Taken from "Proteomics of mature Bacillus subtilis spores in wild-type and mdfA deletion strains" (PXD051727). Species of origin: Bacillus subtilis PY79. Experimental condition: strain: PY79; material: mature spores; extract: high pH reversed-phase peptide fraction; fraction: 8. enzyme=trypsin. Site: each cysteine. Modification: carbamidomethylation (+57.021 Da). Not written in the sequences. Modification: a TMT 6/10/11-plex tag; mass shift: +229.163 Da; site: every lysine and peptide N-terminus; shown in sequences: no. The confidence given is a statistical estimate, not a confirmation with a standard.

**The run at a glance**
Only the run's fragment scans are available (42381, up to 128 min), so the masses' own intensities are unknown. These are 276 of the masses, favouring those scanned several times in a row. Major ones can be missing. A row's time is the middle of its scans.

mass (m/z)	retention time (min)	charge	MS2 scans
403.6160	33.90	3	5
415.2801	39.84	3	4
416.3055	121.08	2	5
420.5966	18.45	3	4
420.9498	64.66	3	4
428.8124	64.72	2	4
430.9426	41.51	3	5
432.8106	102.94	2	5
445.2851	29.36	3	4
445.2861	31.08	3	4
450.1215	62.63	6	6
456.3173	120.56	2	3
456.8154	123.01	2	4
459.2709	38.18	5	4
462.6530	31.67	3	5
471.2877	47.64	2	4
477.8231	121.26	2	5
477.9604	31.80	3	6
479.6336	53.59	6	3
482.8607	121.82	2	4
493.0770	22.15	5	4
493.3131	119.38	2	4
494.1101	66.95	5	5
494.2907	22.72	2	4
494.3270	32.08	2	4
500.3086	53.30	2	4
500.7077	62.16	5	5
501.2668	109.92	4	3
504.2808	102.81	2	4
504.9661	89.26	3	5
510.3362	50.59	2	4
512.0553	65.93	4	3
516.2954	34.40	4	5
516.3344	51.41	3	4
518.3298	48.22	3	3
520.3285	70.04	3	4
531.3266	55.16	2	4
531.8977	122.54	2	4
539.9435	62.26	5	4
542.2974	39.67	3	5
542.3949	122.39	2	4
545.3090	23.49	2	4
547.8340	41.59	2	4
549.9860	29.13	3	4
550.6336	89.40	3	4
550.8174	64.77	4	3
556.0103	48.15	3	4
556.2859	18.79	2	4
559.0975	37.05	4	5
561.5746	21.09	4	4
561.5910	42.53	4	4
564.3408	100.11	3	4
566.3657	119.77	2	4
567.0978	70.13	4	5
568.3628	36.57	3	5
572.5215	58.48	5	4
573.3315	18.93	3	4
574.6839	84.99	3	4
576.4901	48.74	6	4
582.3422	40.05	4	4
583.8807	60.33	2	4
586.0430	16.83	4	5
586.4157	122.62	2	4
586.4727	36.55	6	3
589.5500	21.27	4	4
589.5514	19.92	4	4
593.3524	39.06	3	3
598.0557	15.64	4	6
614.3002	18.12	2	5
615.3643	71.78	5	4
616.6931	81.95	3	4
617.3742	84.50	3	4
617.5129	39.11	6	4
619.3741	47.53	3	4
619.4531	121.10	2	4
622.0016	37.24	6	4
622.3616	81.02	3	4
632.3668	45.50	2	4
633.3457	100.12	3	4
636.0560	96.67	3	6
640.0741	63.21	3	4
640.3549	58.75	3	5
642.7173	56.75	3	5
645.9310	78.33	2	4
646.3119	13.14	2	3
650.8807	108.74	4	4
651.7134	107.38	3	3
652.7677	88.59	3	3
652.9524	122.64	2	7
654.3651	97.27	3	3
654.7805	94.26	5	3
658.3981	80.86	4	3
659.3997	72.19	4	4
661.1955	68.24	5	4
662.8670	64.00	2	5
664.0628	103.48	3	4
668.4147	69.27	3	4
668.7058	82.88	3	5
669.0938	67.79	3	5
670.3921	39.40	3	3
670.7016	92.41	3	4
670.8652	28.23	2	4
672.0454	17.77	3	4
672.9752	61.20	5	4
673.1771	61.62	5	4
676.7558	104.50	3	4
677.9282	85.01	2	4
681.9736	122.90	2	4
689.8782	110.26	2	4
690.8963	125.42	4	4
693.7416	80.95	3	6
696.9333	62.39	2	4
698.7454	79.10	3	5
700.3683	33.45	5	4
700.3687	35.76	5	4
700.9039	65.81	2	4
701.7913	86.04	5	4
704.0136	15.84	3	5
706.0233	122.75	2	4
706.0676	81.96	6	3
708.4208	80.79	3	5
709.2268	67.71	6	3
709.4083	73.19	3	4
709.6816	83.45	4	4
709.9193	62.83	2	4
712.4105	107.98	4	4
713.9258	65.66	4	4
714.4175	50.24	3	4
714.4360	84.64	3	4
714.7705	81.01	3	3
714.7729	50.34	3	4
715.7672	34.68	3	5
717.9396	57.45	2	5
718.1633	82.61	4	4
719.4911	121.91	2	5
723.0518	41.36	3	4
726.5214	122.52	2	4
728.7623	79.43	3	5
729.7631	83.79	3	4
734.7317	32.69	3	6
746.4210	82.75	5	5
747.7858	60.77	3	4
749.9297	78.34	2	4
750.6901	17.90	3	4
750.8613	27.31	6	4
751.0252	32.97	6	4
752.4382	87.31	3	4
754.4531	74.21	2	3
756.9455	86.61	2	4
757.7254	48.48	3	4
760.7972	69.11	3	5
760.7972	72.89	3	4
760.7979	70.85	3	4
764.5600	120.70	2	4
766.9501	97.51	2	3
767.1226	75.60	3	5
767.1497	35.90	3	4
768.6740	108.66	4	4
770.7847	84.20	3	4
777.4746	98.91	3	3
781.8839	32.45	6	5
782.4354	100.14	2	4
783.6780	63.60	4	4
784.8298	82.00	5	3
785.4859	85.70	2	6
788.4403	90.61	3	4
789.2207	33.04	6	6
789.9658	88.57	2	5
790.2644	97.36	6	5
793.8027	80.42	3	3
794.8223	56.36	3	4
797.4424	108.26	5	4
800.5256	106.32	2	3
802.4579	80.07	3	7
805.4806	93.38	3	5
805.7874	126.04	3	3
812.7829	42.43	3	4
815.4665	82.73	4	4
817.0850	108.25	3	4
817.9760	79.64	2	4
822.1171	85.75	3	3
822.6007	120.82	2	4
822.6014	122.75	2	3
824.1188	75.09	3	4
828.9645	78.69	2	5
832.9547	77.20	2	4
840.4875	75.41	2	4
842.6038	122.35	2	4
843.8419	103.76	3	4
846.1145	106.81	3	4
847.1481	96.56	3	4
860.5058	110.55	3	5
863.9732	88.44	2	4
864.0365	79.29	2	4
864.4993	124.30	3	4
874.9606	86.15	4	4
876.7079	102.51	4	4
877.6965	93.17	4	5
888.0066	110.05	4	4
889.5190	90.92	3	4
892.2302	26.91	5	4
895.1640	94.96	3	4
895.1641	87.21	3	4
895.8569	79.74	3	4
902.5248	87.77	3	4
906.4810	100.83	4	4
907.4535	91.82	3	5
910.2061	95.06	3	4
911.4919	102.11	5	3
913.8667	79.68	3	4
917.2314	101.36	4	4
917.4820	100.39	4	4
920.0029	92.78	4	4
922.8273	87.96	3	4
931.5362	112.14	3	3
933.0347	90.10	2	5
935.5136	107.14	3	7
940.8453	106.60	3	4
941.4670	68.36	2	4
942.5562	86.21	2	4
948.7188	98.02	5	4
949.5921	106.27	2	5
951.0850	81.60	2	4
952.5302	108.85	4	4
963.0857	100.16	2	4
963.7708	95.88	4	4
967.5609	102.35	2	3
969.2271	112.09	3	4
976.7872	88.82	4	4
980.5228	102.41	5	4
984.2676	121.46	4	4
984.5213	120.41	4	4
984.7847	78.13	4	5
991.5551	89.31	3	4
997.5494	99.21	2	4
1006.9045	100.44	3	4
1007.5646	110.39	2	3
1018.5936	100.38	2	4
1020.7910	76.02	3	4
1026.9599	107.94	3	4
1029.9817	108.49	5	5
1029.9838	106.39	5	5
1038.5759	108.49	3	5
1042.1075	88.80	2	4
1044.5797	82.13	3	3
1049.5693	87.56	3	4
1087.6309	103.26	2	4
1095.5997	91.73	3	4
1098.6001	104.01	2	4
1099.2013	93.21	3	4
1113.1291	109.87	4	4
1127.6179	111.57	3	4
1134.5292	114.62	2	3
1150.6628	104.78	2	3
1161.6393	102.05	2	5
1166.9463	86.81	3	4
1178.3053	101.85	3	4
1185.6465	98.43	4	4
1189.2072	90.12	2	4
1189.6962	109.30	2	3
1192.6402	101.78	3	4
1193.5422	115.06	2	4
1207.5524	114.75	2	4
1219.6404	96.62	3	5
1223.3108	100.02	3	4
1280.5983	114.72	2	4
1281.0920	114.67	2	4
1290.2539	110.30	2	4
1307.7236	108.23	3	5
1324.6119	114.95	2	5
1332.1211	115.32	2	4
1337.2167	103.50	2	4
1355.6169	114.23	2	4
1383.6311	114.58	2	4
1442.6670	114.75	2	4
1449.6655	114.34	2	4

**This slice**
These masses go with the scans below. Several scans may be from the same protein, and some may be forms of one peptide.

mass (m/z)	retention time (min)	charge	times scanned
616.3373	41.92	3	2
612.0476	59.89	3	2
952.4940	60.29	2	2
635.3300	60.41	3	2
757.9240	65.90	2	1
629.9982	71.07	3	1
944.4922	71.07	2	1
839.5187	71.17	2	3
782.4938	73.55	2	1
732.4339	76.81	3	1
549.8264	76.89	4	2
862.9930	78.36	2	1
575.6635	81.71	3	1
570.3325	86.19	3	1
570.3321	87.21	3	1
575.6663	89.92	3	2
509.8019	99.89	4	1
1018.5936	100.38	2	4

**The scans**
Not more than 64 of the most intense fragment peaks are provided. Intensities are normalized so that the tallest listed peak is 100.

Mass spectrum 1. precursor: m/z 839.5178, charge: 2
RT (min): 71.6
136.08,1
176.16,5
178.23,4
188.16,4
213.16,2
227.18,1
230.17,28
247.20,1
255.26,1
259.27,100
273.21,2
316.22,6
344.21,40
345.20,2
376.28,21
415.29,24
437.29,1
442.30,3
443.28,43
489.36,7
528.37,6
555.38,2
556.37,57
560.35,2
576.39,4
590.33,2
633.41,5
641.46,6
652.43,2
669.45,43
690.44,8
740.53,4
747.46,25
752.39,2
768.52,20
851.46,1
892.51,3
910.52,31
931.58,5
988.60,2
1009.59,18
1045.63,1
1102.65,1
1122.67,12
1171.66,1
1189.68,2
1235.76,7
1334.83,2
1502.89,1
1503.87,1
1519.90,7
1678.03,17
Labelled peaks:
376.28 y1
489.36 y2
576.39 y3
633.41 y4
690.44 y5
747.46 y6
910.52 y7
1009.59 y8
1122.67 y9
1235.76 y10
1334.83 y11
344.21 b1
443.28 b2
556.37 b3
669.45 b4
768.52 b5
931.58 b6
988.60 b7
1045.63 b8
1102.65 b9
1189.68 b10
892.51 y7-18
652.43 b4-17
316.22 a1
415.29 a2
528.37 a3
641.46 a4
740.53 a5
1678.03 parent
213.16 internal-VL
227.18 internal-LL
136.08 Imm-Y
230.17 tag ion
Best candidate: NVLLVYGGGSIK
Confidence: 0.99

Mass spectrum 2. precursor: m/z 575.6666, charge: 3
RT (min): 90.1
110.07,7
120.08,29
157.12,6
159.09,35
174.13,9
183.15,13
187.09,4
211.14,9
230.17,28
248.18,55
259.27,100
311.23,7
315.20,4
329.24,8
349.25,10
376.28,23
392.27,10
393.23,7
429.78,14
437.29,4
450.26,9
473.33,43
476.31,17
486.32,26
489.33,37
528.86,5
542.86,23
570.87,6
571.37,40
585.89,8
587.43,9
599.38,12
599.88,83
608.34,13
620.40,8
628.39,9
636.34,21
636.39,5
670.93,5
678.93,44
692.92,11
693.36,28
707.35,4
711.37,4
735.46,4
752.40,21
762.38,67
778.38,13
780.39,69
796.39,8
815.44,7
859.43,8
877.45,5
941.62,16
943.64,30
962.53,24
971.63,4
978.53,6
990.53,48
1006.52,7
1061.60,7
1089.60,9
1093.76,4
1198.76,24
Labelled peaks:
376.28 y1
489.33 y2
636.39 y3
735.46 y4
393.23 b1
450.26 b2
636.34 b3
693.36 b4
780.39 b5
877.45 b6
990.53 b7
1089.60 b8
762.38 b5-18
859.43 b6-18
608.34 a3
752.40 a5
962.53 a7
1061.60 a8
120.08 Imm-F
159.09 Imm-W
230.17 tag ion
Best candidate: YGWGSPLVFP(+15.99)K
Confidence: 0.75

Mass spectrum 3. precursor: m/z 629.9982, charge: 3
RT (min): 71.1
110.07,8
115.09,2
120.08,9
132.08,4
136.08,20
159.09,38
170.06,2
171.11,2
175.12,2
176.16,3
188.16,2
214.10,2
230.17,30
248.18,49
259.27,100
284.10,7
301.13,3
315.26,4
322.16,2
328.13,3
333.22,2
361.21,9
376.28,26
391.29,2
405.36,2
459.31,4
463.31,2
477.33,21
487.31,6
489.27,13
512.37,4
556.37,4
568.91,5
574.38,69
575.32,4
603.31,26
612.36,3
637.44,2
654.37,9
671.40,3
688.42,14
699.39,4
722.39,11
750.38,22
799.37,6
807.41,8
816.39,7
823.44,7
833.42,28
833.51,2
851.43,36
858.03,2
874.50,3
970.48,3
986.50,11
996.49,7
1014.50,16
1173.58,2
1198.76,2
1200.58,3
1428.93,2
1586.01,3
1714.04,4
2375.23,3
Labelled peaks:
376.28 y1
477.33 y2
574.38 y3
688.42 y4
874.50 y5
361.21 b1
489.27 b2
603.31 b3
750.38 b4
851.43 b5
1014.50 b6
1200.58 b7
459.31 y2-18
556.37 y3-18
671.40 y4-17
833.42 b5-18
996.49 b6-18
333.22 a1
575.32 a3
722.39 a4
823.44 a5
986.50 a6
301.13 internal-WN
120.08 Imm-F
136.08 Imm-Y
159.09 Imm-W
230.17 tag ion
Best candidate: MQNFTYWNPTK
Confidence: 0.99

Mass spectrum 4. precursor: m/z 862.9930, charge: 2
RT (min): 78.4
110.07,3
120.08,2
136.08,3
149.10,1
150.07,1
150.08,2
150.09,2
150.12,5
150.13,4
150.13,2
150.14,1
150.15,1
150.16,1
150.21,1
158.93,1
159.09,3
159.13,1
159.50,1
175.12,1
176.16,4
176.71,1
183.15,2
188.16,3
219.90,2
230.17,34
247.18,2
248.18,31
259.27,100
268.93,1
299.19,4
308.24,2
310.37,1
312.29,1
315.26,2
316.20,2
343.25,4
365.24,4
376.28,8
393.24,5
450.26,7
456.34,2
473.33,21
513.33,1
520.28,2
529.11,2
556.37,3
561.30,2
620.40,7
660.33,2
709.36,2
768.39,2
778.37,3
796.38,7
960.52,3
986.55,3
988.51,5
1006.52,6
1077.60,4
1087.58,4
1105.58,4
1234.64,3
Labelled peaks:
376.28 y1
473.33 y2
620.40 y3
393.24 b1
450.26 b2
709.36 b4
796.38 b5
1006.52 b7
1105.58 b8
778.37 b5-18
988.51 b7-18
1087.58 b8-18
365.24 a1
768.39 a5
1077.60 a8
120.08 Imm-F
136.08 Imm-Y
159.09 Imm-W
230.17 tag ion
Best candidate: YGW(+15.99)GSPLVFPK
Confidence: 0.75

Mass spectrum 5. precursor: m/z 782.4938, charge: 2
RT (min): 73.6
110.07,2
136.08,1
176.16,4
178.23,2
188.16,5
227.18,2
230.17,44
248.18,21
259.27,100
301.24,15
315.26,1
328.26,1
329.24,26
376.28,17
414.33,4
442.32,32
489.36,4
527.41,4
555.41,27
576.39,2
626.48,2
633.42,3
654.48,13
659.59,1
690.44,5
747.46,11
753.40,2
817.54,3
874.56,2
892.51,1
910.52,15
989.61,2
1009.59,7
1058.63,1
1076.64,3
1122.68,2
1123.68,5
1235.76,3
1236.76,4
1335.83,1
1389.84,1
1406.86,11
Relative to scan 1, this peptide measures about 114.05 Da lighter. The peaks in common include scan 1's y3, y4, y5, y6, y7, y8, y9 and y10. Moved by the same mass: scan 1's b2 to 329.24 (b1 here), b3 to 442.32 (b2 here), b4 to 555.41 (b3 here), b5 to 654.48 (b4 here), b6 to 817.54 (b5 here).
Labelled peaks:
376.28 y1
489.36 y2
576.39 y3
633.42 y4
690.44 y5
747.46 y6
910.52 y7
1009.59 y8
1122.68 y9
1235.76 y10
329.24 b1
442.32 b2
555.41 b3
654.48 b4
817.54 b5
874.56 b6
892.51 y7-18
301.24 a1
414.33 a2
527.41 a3
626.48 a4
227.18 internal-LL
136.08 Imm-Y
230.17 tag ion
1236.76 y10 isotope
Best candidate: VLLVYGGGSIK
Confidence: 0.99

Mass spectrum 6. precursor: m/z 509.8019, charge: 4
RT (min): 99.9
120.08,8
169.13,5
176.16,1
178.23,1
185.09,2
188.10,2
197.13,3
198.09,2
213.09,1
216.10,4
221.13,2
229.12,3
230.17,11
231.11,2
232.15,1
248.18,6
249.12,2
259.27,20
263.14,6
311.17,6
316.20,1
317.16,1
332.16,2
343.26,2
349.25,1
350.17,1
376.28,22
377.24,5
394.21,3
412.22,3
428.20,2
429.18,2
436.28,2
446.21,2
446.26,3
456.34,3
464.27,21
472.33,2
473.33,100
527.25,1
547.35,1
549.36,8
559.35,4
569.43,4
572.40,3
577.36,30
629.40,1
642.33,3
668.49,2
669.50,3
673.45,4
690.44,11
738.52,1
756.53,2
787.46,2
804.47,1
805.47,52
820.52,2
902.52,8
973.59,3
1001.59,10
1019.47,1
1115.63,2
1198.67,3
Labelled peaks:
376.28 y1
473.33 y2
572.40 y3
673.45 y4
820.52 y5
377.24 b1
464.27 b2
577.36 b3
690.44 b4
805.47 b5
902.52 b6
1001.59 b7
1115.63 b8
446.26 b2-18
559.35 b3-18
787.46 b5-18
1198.67 b9-18
349.25 a1
436.28 a2
549.36 a3
973.59 a7
169.13 internal-PV-28
185.09 internal-DP-28
188.10 internal-NT-28
197.13 internal-PV
198.09 internal-NT-18
213.09 internal-DP
216.10 internal-NT
221.13 internal-TF-28
229.12 internal-LD
231.11 internal-TF-18
249.12 internal-TF
311.17 internal-PVN
332.16 internal-TFT-18
350.17 internal-TFT
412.22 internal-PVNT
120.08 Imm-F
230.17 tag ion
Best candidate: FSILDPVNTFTVPK
Confidence: 0.99

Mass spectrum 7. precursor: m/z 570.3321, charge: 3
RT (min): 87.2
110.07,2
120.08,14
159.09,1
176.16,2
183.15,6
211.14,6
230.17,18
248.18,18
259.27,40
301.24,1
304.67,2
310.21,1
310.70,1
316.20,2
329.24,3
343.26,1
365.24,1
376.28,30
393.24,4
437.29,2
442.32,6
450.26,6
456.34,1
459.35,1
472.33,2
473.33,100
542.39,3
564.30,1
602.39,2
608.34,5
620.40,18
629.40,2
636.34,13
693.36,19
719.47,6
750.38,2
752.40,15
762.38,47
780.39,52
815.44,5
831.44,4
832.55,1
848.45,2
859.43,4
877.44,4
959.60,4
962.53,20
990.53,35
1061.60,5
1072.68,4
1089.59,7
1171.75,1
Labelled peaks:
376.28 y1
473.33 y2
620.40 y3
310.70 y3^2+
719.47 y4
832.55 y5
393.24 b1
450.26 b2
636.34 b3
693.36 b4
780.39 b5
877.44 b6
990.53 b7
1089.59 b8
602.39 y3-18
762.38 b5-18
859.43 b6-18
365.24 a1
608.34 a3
752.40 a5
962.53 a7
1061.60 a8
183.15 internal-PL-28
211.14 internal-PL
310.21 internal-PLV
120.08 Imm-F
159.09 Imm-W
230.17 tag ion
Best candidate: YGWGSPLVFPK
Confidence: 0.99

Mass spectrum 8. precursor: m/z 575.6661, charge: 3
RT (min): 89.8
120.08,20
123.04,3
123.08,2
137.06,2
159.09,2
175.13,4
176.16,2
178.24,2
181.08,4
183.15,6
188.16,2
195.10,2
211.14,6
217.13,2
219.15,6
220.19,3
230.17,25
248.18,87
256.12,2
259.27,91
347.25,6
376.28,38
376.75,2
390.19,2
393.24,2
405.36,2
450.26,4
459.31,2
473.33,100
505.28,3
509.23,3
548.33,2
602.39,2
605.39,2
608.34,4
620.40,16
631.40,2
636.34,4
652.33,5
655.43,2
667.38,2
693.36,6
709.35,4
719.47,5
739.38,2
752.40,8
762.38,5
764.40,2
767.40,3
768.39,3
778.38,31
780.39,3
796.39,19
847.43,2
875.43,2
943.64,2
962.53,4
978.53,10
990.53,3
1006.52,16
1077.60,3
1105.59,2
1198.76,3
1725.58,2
Relative to scan 7, this peptide measures about 16.00 Da heavier. Recurring here: scan 7's b1, b2, y1, y2, y3 and y4. Shifted by that mass: that scan's b3 to 652.33, b4 to 709.35, b5 to 796.39, b7 to 1006.52, b8 to 1105.59.
Labelled peaks:
376.28 y1
473.33 y2
620.40 y3
719.47 y4
393.24 b1
450.26 b2
652.33 b3
709.35 b4
796.39 b5
1006.52 b7
1105.59 b8
602.39 y3-18
778.38 b5-18
875.43 b6-18
768.39 a5
978.53 a7
1077.60 a8
183.15 internal-PL-28
211.14 internal-PL
120.08 Imm-F
159.09 Imm-W
230.17 tag ion
Best candidate: YGW(+15.99)GSPLVFPK
Confidence: 0.70

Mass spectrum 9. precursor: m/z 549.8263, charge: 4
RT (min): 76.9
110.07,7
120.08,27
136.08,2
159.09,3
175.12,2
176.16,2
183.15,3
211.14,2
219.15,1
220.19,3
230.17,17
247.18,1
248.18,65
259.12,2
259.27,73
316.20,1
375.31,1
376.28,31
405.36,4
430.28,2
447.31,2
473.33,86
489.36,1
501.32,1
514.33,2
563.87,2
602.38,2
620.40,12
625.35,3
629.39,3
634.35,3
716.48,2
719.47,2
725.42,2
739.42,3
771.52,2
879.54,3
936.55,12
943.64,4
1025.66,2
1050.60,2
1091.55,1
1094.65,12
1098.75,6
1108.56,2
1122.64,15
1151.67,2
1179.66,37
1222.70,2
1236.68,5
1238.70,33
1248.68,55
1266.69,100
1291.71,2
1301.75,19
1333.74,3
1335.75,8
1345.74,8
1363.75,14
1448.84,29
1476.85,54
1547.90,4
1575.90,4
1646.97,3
Labelled peaks:
376.28 y1
473.33 y2
620.40 y3
719.47 y4
716.48 b2
879.54 b3
936.55 b4
1122.64 b5
1179.66 b6
1266.69 b7
1363.75 b8
1476.85 b9
1575.90 b10
1248.68 b7-18
625.35 b7-17^2+
1345.74 b8-18
1094.65 a5
1151.67 a6
1238.70 a7
1335.75 a8
1448.84 a9
1547.90 a10
183.15 internal-PL-28
211.14 internal-PL
120.08 Imm-F
136.08 Imm-Y
159.09 Imm-W
230.17 tag ion
Best candidate: EKYGWGSPLVFPK isolated at M+1
Confidence: 0.99

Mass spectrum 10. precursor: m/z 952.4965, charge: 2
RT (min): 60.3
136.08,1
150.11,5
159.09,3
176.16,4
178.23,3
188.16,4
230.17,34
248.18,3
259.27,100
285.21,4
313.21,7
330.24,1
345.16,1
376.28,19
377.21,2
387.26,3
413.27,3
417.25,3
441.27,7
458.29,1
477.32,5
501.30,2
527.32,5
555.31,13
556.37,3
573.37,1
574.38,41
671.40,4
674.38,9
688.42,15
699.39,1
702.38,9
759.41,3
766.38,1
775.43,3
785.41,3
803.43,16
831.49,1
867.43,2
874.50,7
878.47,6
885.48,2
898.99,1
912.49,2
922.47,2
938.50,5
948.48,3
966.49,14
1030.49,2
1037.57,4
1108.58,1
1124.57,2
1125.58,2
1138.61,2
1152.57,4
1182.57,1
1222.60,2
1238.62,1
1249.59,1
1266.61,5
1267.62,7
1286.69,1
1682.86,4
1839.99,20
Relative to scan 3, this peptide measures about 16.01 Da heavier. Recurring here: that scan's y1, y2, y3, y4 and y5. Moved by the same mass: that scan's b1 to 377.21, b4 to 766.38, b5 to 867.43, b6 to 1030.49.
Labelled peaks:
376.28 y1
477.32 y2
574.38 y3
688.42 y4
874.50 y5
1037.57 y6
1138.61 y7
377.21 b1
766.38 b4
867.43 b5
1030.49 b6
556.37 y3-18
671.40 y4-17
441.27 b2-64
555.31 b3-64
702.38 b4-64
803.43 b5-64
966.49 b6-64
1152.57 b7-64
1266.61 b8-64
136.08 Imm-Y
159.09 Imm-W
230.17 tag ion
1267.62 b8-64 isotope
Best candidate: M(+15.99)QNFTYWNPTK
Confidence: 0.99

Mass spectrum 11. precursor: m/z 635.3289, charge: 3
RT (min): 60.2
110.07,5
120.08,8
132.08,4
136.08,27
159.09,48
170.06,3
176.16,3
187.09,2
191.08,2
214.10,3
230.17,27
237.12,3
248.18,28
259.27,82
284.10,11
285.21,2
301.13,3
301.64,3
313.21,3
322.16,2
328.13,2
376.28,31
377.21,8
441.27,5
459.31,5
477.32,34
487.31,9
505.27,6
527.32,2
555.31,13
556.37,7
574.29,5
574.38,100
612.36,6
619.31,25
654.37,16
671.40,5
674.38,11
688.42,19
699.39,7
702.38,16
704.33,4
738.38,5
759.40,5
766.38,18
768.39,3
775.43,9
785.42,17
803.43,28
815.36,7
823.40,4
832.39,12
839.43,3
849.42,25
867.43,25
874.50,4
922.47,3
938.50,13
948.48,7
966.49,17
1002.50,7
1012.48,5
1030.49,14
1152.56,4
The same neutral mass as scan 10, at another charge and at about the same time. The peaks in common include that scan's b4, b5, b6, y1, y2, y3, y4 and y5.
Labelled peaks:
376.28 y1
477.32 y2
574.38 y3
688.42 y4
874.50 y5
377.21 b1
505.27 b2
619.31 b3
766.38 b4
867.43 b5
1030.49 b6
459.31 y2-18
556.37 y3-18
671.40 y4-17
441.27 b2-64
555.31 b3-64
702.38 b4-64
803.43 b5-64
849.42 b5-18
966.49 b6-64
1012.48 b6-18
738.38 a4
839.43 a5
1002.50 a6
301.13 internal-WN
120.08 Imm-F
136.08 Imm-Y
159.09 Imm-W
230.17 tag ion
Best candidate: M(+15.99)QNFTYWNPTK
Confidence: 0.99

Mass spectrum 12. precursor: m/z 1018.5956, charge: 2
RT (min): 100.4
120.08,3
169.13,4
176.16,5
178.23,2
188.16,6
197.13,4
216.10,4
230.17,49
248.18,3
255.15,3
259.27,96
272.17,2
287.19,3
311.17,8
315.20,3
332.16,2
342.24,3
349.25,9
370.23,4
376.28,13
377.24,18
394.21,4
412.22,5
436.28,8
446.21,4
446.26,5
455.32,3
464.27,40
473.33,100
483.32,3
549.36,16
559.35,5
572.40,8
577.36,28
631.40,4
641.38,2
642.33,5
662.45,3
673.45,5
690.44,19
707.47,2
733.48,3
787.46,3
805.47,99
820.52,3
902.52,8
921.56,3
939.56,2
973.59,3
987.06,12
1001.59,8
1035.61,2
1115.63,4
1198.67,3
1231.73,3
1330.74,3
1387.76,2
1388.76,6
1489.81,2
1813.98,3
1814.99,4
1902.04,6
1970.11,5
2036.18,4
The same neutral mass as scan 6, in a different charge state. The peaks in common include that scan's b6, b7, b8, y1, y2, y3, y4 and y5.
Labelled peaks:
376.28 y1
473.33 y2
572.40 y3
673.45 y4
820.52 y5
921.56 y6
1035.61 y7
1231.73 y9
377.24 b1
464.27 b2
577.36 b3
690.44 b4
805.47 b5
902.52 b6
1001.59 b7
1115.63 b8
455.32 y2-18
446.26 b2-18
559.35 b3-18
787.46 b5-18
1198.67 b9-18
349.25 a1
436.28 a2
549.36 a3
662.45 a4
973.59 a7
169.13 internal-PV-28
197.13 internal-PV
216.10 internal-NT
311.17 internal-PVN
412.22 internal-PVNT
120.08 Imm-F
230.17 tag ion
Best candidate: FSILDPVNTFTVPK
Confidence: 0.99

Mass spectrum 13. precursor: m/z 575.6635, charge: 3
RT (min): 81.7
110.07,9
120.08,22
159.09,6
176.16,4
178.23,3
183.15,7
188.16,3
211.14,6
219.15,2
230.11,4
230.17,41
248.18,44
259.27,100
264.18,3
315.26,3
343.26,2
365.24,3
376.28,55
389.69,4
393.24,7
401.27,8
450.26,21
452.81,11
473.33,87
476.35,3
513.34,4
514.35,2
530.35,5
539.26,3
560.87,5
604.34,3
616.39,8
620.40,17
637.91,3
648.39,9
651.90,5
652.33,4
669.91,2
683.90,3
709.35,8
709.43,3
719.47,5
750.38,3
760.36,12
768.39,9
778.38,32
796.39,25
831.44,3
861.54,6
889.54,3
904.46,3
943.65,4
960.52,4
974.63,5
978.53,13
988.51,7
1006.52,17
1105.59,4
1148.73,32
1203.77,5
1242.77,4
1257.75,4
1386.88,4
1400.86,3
Against scan 7, this peptide measures about 15.99 Da heavier. The peaks in common include that scan's b1, b2, y1, y2, y3 and y4. Shifted by that mass: that scan's b3 to 652.33, b4 to 709.35, b5 to 796.39, b7 to 1006.52, b8 to 1105.59.
Labelled peaks:
376.28 y1
473.33 y2
620.40 y3
719.47 y4
393.24 b1
450.26 b2
652.33 b3
709.35 b4
796.39 b5
1006.52 b7
1105.59 b8
778.38 b5-18
988.51 b7-18
365.24 a1
768.39 a5
978.53 a7
183.15 internal-PL-28
211.14 internal-PL
120.08 Imm-F
159.09 Imm-W
230.17 tag ion
Best candidate: YGW(+15.99)GSPLVFPK
Confidence: 0.90

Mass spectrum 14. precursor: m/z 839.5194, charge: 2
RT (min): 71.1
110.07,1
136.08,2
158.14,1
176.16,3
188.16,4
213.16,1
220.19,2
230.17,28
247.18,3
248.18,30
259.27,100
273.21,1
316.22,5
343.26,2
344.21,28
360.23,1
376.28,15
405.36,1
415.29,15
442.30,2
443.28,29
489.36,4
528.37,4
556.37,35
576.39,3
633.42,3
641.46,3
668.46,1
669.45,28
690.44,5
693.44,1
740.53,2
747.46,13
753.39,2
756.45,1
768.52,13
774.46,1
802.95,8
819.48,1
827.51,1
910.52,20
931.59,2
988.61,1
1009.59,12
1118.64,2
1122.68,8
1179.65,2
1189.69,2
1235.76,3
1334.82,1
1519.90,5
The same precursor as scan 1. Recurring here: scan 1's y4, y5, y6, y7, y8, y9, y10 and y11.
Labelled peaks:
376.28 y1
489.36 y2
576.39 y3
633.42 y4
690.44 y5
747.46 y6
910.52 y7
1009.59 y8
1122.68 y9
1235.76 y10
1334.82 y11
344.21 b1
443.28 b2
556.37 b3
669.45 b4
768.52 b5
931.59 b6
988.61 b7
1189.69 b10
316.22 a1
415.29 a2
528.37 a3
641.46 a4
740.53 a5
213.16 internal-VL
136.08 Imm-Y
230.17 tag ion
Best candidate: NVLLVYGGGSIK
Confidence: 0.99

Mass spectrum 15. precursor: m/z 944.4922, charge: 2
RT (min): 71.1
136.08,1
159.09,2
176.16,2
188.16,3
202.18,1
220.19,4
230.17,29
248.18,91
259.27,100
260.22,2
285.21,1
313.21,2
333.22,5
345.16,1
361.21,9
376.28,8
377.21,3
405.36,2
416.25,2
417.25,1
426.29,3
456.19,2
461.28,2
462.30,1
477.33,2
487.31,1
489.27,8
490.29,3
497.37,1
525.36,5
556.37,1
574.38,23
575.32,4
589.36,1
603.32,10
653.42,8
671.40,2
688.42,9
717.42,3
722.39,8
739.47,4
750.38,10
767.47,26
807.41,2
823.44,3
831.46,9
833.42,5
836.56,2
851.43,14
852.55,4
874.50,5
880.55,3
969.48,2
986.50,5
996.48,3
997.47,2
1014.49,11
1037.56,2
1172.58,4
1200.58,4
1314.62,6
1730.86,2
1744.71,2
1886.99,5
Same neutral mass as scan 3, in a different charge state and at about the same time. Shared peaks include that scan's b5, b6, b7, y1, y2, y3, y4 and y5.
Labelled peaks:
376.28 y1
477.33 y2
574.38 y3
688.42 y4
874.50 y5
1037.56 y6
361.21 b1
489.27 b2
603.32 b3
750.38 b4
851.43 b5
1014.49 b6
1200.58 b7
1314.62 b8
556.37 y3-18
671.40 y4-17
833.42 b5-18
996.48 b6-18
997.47 b6-17
333.22 a1
461.28 a2
575.32 a3
722.39 a4
823.44 a5
986.50 a6
1172.58 a7
136.08 Imm-Y
159.09 Imm-W
230.17 tag ion
Best candidate: MQNFTYWNPTK
Confidence: 0.99

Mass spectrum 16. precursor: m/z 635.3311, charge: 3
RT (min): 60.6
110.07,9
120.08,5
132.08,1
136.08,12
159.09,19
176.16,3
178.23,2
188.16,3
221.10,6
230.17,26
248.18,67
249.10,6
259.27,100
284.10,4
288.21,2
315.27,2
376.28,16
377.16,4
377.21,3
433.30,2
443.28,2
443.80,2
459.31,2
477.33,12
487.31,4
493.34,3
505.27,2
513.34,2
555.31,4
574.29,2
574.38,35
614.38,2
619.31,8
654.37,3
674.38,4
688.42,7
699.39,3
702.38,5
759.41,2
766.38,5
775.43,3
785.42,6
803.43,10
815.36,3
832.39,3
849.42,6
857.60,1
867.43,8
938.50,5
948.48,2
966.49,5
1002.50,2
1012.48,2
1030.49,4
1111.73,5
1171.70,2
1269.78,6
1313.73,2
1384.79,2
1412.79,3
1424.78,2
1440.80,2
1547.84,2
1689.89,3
The same precursor as scan 11 and at about the same time. Shared peaks include that scan's b3, b4, b5, b6, y1, y2, y3 and y4.
Labelled peaks:
376.28 y1
477.33 y2
574.38 y3
688.42 y4
377.21 b1
505.27 b2
619.31 b3
766.38 b4
867.43 b5
1030.49 b6
459.31 y2-18
555.31 b3-64
702.38 b4-64
803.43 b5-64
849.42 b5-18
966.49 b6-64
1012.48 b6-18
1002.50 a6
120.08 Imm-F
136.08 Imm-Y
159.09 Imm-W
230.17 tag ion
Best candidate: M(+15.99)QNFTYWNPTK
Confidence: 0.99

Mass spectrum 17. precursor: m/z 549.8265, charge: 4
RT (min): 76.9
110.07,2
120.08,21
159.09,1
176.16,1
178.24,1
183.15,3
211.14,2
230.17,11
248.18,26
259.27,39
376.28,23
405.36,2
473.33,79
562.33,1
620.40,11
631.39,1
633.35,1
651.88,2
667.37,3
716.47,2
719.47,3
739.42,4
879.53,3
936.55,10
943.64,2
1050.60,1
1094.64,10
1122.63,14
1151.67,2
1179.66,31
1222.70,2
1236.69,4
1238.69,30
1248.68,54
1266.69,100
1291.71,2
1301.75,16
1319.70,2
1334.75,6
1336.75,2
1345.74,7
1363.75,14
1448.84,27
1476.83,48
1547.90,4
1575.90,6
Labelled peaks:
376.28 y1
473.33 y2
620.40 y3
719.47 y4
716.47 b2
879.53 b3
936.55 b4
1122.63 b5
1179.66 b6
1266.69 b7
1363.75 b8
1476.83 b9
1575.90 b10
1248.68 b7-18
1345.74 b8-18
1094.64 a5
1151.67 a6
1238.69 a7
1448.84 a9
1547.90 a10
183.15 internal-PL-28
211.14 internal-PL
120.08 Imm-F
159.09 Imm-W
230.17 tag ion
Best candidate: EKYGWGSPLVFPK isolated at M+1
Confidence: 0.99

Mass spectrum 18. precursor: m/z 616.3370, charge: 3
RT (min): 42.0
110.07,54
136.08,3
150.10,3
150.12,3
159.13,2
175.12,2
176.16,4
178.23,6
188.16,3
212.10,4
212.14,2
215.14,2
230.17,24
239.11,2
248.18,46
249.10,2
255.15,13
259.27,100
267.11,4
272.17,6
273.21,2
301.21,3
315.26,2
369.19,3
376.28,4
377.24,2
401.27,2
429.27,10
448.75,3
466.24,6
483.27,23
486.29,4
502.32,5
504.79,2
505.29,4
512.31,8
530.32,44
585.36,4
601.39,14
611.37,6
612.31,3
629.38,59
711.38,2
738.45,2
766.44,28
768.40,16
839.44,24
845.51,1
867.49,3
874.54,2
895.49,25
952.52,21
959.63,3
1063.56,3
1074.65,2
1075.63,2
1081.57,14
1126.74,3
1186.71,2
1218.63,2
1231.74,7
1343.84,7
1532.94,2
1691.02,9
Labelled peaks:
175.12 y1
272.17 y2
483.27 y4
612.31 y5
711.38 y6
768.40 y7
839.44 y8
952.52 y9
1081.57 y10
1218.63 y11
301.21 b1
429.27 b3
530.32 b4
629.38 b5
766.44 b6
895.49 b7
504.79 b8^2+
255.15 y2-17
369.19 y3-17
466.24 y4-17
1063.56 y10-18
512.31 b4-18
611.37 b5-18
273.21 a1
401.27 a3
502.32 a4
601.39 a5
738.45 a6
867.49 a7
212.10 internal-PN
239.11 internal-HE-28
249.10 internal-HE-18
267.11 internal-HE
110.07 Imm-H
230.17 tag ion
Best candidate: AGATVHELAGVEPNPR
Confidence: 0.99

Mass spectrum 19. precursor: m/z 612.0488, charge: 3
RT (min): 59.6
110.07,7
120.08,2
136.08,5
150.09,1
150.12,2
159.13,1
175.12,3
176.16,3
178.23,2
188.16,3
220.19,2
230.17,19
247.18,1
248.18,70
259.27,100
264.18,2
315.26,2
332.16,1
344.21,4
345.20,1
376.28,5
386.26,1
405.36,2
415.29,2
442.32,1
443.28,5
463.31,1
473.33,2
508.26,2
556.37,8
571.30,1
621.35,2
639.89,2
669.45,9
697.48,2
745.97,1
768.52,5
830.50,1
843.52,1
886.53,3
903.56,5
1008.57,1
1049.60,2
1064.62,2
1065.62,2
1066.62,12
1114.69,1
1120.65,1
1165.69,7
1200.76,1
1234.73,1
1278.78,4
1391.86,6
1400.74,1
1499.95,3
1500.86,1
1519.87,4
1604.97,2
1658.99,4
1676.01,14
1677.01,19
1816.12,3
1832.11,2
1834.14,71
Compared with scan 14, the neutral mass is about 156.10 Da heavier. Shared peaks include that scan's b1, b2, b3, b4 and b5. Moved by the same mass: scan 14's y6 to 903.56 (y7 here), y7 to 1066.62 (y8 here), y8 to 1165.69 (y9 here), y9 to 1278.78 (y10 here), y10 to 1391.86 (y11 here).
Labelled peaks:
175.12 y1
903.56 y7
1066.62 y8
1165.69 y9
1278.78 y10
639.89 y10^2+
1391.86 y11
745.97 y12^2+
344.21 b1
443.28 b2
556.37 b3
669.45 b4
768.52 b5
386.26 y5-18^2+
886.53 y7-17
1049.60 y8-17
415.29 a2
1834.14 parent
136.08 Imm-Y
230.17 tag ion
Best candidate: NVLLVYGGGSIKR
Confidence: 0.99

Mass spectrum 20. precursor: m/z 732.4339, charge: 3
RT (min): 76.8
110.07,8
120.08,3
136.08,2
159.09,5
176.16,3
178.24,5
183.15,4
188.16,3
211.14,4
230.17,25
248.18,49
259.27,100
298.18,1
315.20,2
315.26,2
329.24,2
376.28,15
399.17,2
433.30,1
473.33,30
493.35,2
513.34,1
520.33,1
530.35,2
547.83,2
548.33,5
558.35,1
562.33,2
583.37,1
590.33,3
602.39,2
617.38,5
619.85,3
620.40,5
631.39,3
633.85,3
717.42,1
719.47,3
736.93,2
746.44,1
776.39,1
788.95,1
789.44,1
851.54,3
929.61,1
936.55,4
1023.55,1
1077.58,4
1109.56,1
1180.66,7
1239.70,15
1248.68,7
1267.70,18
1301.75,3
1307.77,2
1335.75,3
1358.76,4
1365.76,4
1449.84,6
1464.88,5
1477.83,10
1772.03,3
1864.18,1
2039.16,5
Compared with scan 7, the neutral mass is about 486.31 Da heavier. The peaks in common include scan 7's y1, y2, y3 and y4.
Labelled peaks:
376.28 y1
473.33 y2
620.40 y3
719.47 y4
929.61 y6
590.33 b6^2+
633.85 b7^2+
602.39 y3-18
1248.68 b7-18
851.54 a3
120.08 Imm-F
136.08 Imm-Y
159.09 Imm-W
230.17 tag ion
Best candidate: EKYGWGSPLVFPK
Confidence: 0.99

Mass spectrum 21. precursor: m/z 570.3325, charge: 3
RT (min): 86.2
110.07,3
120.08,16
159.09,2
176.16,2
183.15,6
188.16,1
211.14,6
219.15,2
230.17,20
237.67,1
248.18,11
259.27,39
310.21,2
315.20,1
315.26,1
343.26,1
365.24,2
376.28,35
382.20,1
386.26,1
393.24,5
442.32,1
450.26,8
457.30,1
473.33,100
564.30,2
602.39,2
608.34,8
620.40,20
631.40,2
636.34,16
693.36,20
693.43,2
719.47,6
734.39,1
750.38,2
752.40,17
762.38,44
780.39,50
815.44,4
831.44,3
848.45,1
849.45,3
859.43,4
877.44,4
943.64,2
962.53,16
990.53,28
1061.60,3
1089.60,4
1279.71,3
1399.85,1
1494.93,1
Same precursor as scan 7. Shared peaks include scan 7's b5, b6, b7, b8, y1, y2, y3 and y4.
Labelled peaks:
376.28 y1
473.33 y2
620.40 y3
719.47 y4
393.24 b1
450.26 b2
636.34 b3
693.36 b4
780.39 b5
877.44 b6
990.53 b7
1089.60 b8
602.39 y3-18
762.38 b5-18
859.43 b6-18
365.24 a1
608.34 a3
752.40 a5
849.45 a6
962.53 a7
1061.60 a8
183.15 internal-PL-28
211.14 internal-PL
310.21 internal-PLV
120.08 Imm-F
159.09 Imm-W
230.17 tag ion
Best candidate: YGWGSPLVFPK
Confidence: 0.99

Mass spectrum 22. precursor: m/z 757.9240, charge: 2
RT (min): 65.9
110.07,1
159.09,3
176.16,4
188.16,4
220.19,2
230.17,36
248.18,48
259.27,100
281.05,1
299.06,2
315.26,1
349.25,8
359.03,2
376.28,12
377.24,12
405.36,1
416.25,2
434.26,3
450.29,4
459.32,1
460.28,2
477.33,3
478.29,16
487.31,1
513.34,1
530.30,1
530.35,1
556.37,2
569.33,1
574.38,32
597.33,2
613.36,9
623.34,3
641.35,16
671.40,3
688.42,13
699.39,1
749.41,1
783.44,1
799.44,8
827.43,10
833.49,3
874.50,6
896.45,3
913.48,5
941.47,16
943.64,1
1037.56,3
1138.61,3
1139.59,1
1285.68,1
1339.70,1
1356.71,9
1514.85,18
Relative to scan 15, this peptide measures about 373.14 Da lighter. Shared peaks include that scan's y1, y2, y3, y4, y5 and y6. Shifted by that mass: that scan's b4 to 377.24 (b1 here), b5 to 478.29 (b2 here), b6 to 641.35 (b3 here), b7 to 827.43 (b4 here), b8 to 941.47 (b5 here).
Labelled peaks:
376.28 y1
477.33 y2
574.38 y3
688.42 y4
874.50 y5
1037.56 y6
1138.61 y7
377.24 b1
478.29 b2
641.35 b3
827.43 b4
941.47 b5
459.32 y2-18
556.37 y3-18
671.40 y4-17
460.28 b2-18
623.34 b3-18
349.25 a1
450.29 a2
613.36 a3
799.44 a4
913.48 a5
749.41 parent-17^2+
1514.85 parent
159.09 Imm-W
230.17 tag ion
Best candidate: FTYWNPTK
Confidence: 0.99

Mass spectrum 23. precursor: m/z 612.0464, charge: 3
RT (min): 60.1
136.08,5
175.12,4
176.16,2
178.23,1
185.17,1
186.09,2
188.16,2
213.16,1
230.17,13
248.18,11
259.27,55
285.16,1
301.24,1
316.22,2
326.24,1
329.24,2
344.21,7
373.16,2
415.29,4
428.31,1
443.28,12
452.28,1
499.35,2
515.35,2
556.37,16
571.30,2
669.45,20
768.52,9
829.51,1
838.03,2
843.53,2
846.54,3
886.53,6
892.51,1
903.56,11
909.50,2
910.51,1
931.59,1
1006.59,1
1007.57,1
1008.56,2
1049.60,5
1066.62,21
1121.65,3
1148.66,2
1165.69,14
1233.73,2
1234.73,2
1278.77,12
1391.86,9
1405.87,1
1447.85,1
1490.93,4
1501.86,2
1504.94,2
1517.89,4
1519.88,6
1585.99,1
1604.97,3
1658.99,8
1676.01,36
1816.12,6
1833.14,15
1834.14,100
Same precursor as scan 19 and at about the same time. Shared peaks include that scan's b4, b5, y1, y7, y8, y9, y10 and y11.
Labelled peaks:
175.12 y1
846.54 y6
903.56 y7
452.28 y7^2+
1066.62 y8
1165.69 y9
1278.77 y10
1391.86 y11
1490.93 y12
344.21 b1
443.28 b2
556.37 b3
669.45 b4
768.52 b5
931.59 b6
515.35 y2-17
829.51 y6-17
886.53 y7-17
1049.60 y8-17
1148.66 y9-17
316.22 a1
415.29 a2
1834.14 parent
326.24 internal-VLL
136.08 Imm-Y
230.17 tag ion
Best candidate: NVLLVYGGGSIKR
Confidence: 0.99

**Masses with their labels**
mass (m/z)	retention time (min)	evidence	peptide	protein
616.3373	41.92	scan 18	AGATVHELAGVEPNPR	yugJ
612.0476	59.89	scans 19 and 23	NVLLVYGGGSIKR	yugJ (or a close relative)
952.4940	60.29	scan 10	M(+15.99)QNFTYWNPTK	yugJ
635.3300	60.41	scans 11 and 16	M(+15.99)QNFTYWNPTK	yugJ
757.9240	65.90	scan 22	FTYWNPTK	yugJ
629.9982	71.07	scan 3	MQNFTYWNPTK	yugJ
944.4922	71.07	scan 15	MQNFTYWNPTK	yugJ
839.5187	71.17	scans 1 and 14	NVLLVYGGGSIK	yugJ (or a close relative)
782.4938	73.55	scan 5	VLLVYGGGSIK	yugJ (or a close relative)
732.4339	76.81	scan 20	EKYGWGSPLVFPK	yugJ
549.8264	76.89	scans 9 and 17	EKYGWGSPLVFPK isolated at M+1	yugJ
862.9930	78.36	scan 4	YGW(+15.99)GSPLVFPK (uncertain)	yugJ, if the peptide is right
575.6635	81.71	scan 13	YGW(+15.99)GSPLVFPK	yugJ
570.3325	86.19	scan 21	YGWGSPLVFPK	yugJ
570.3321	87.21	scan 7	YGWGSPLVFPK	yugJ
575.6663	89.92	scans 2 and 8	YGWGSPLVFP(+15.99)K (uncertain)	yugJ, if the peptide is right
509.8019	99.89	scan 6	FSILDPVNTFTVPK	yugJ
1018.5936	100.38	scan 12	FSILDPVNTFTVPK	yugJ

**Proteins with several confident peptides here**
- Scans 1, 3, 5, 6, 7, 9, 10, 11, 12, 13, 14, 15, 16, 17, 18, 19, 20, 21, 22 and 23: 9 peptides of Probable NADH-dependent butanol dehydrogenase 1 (yugJ, O05239). These scans cover residues 1-11, 32-44, 58-73 and 159-185 of its 387 residues. 3 of the peptides could also come from a close relative. Scans 2, 4 and 8 may belong here too.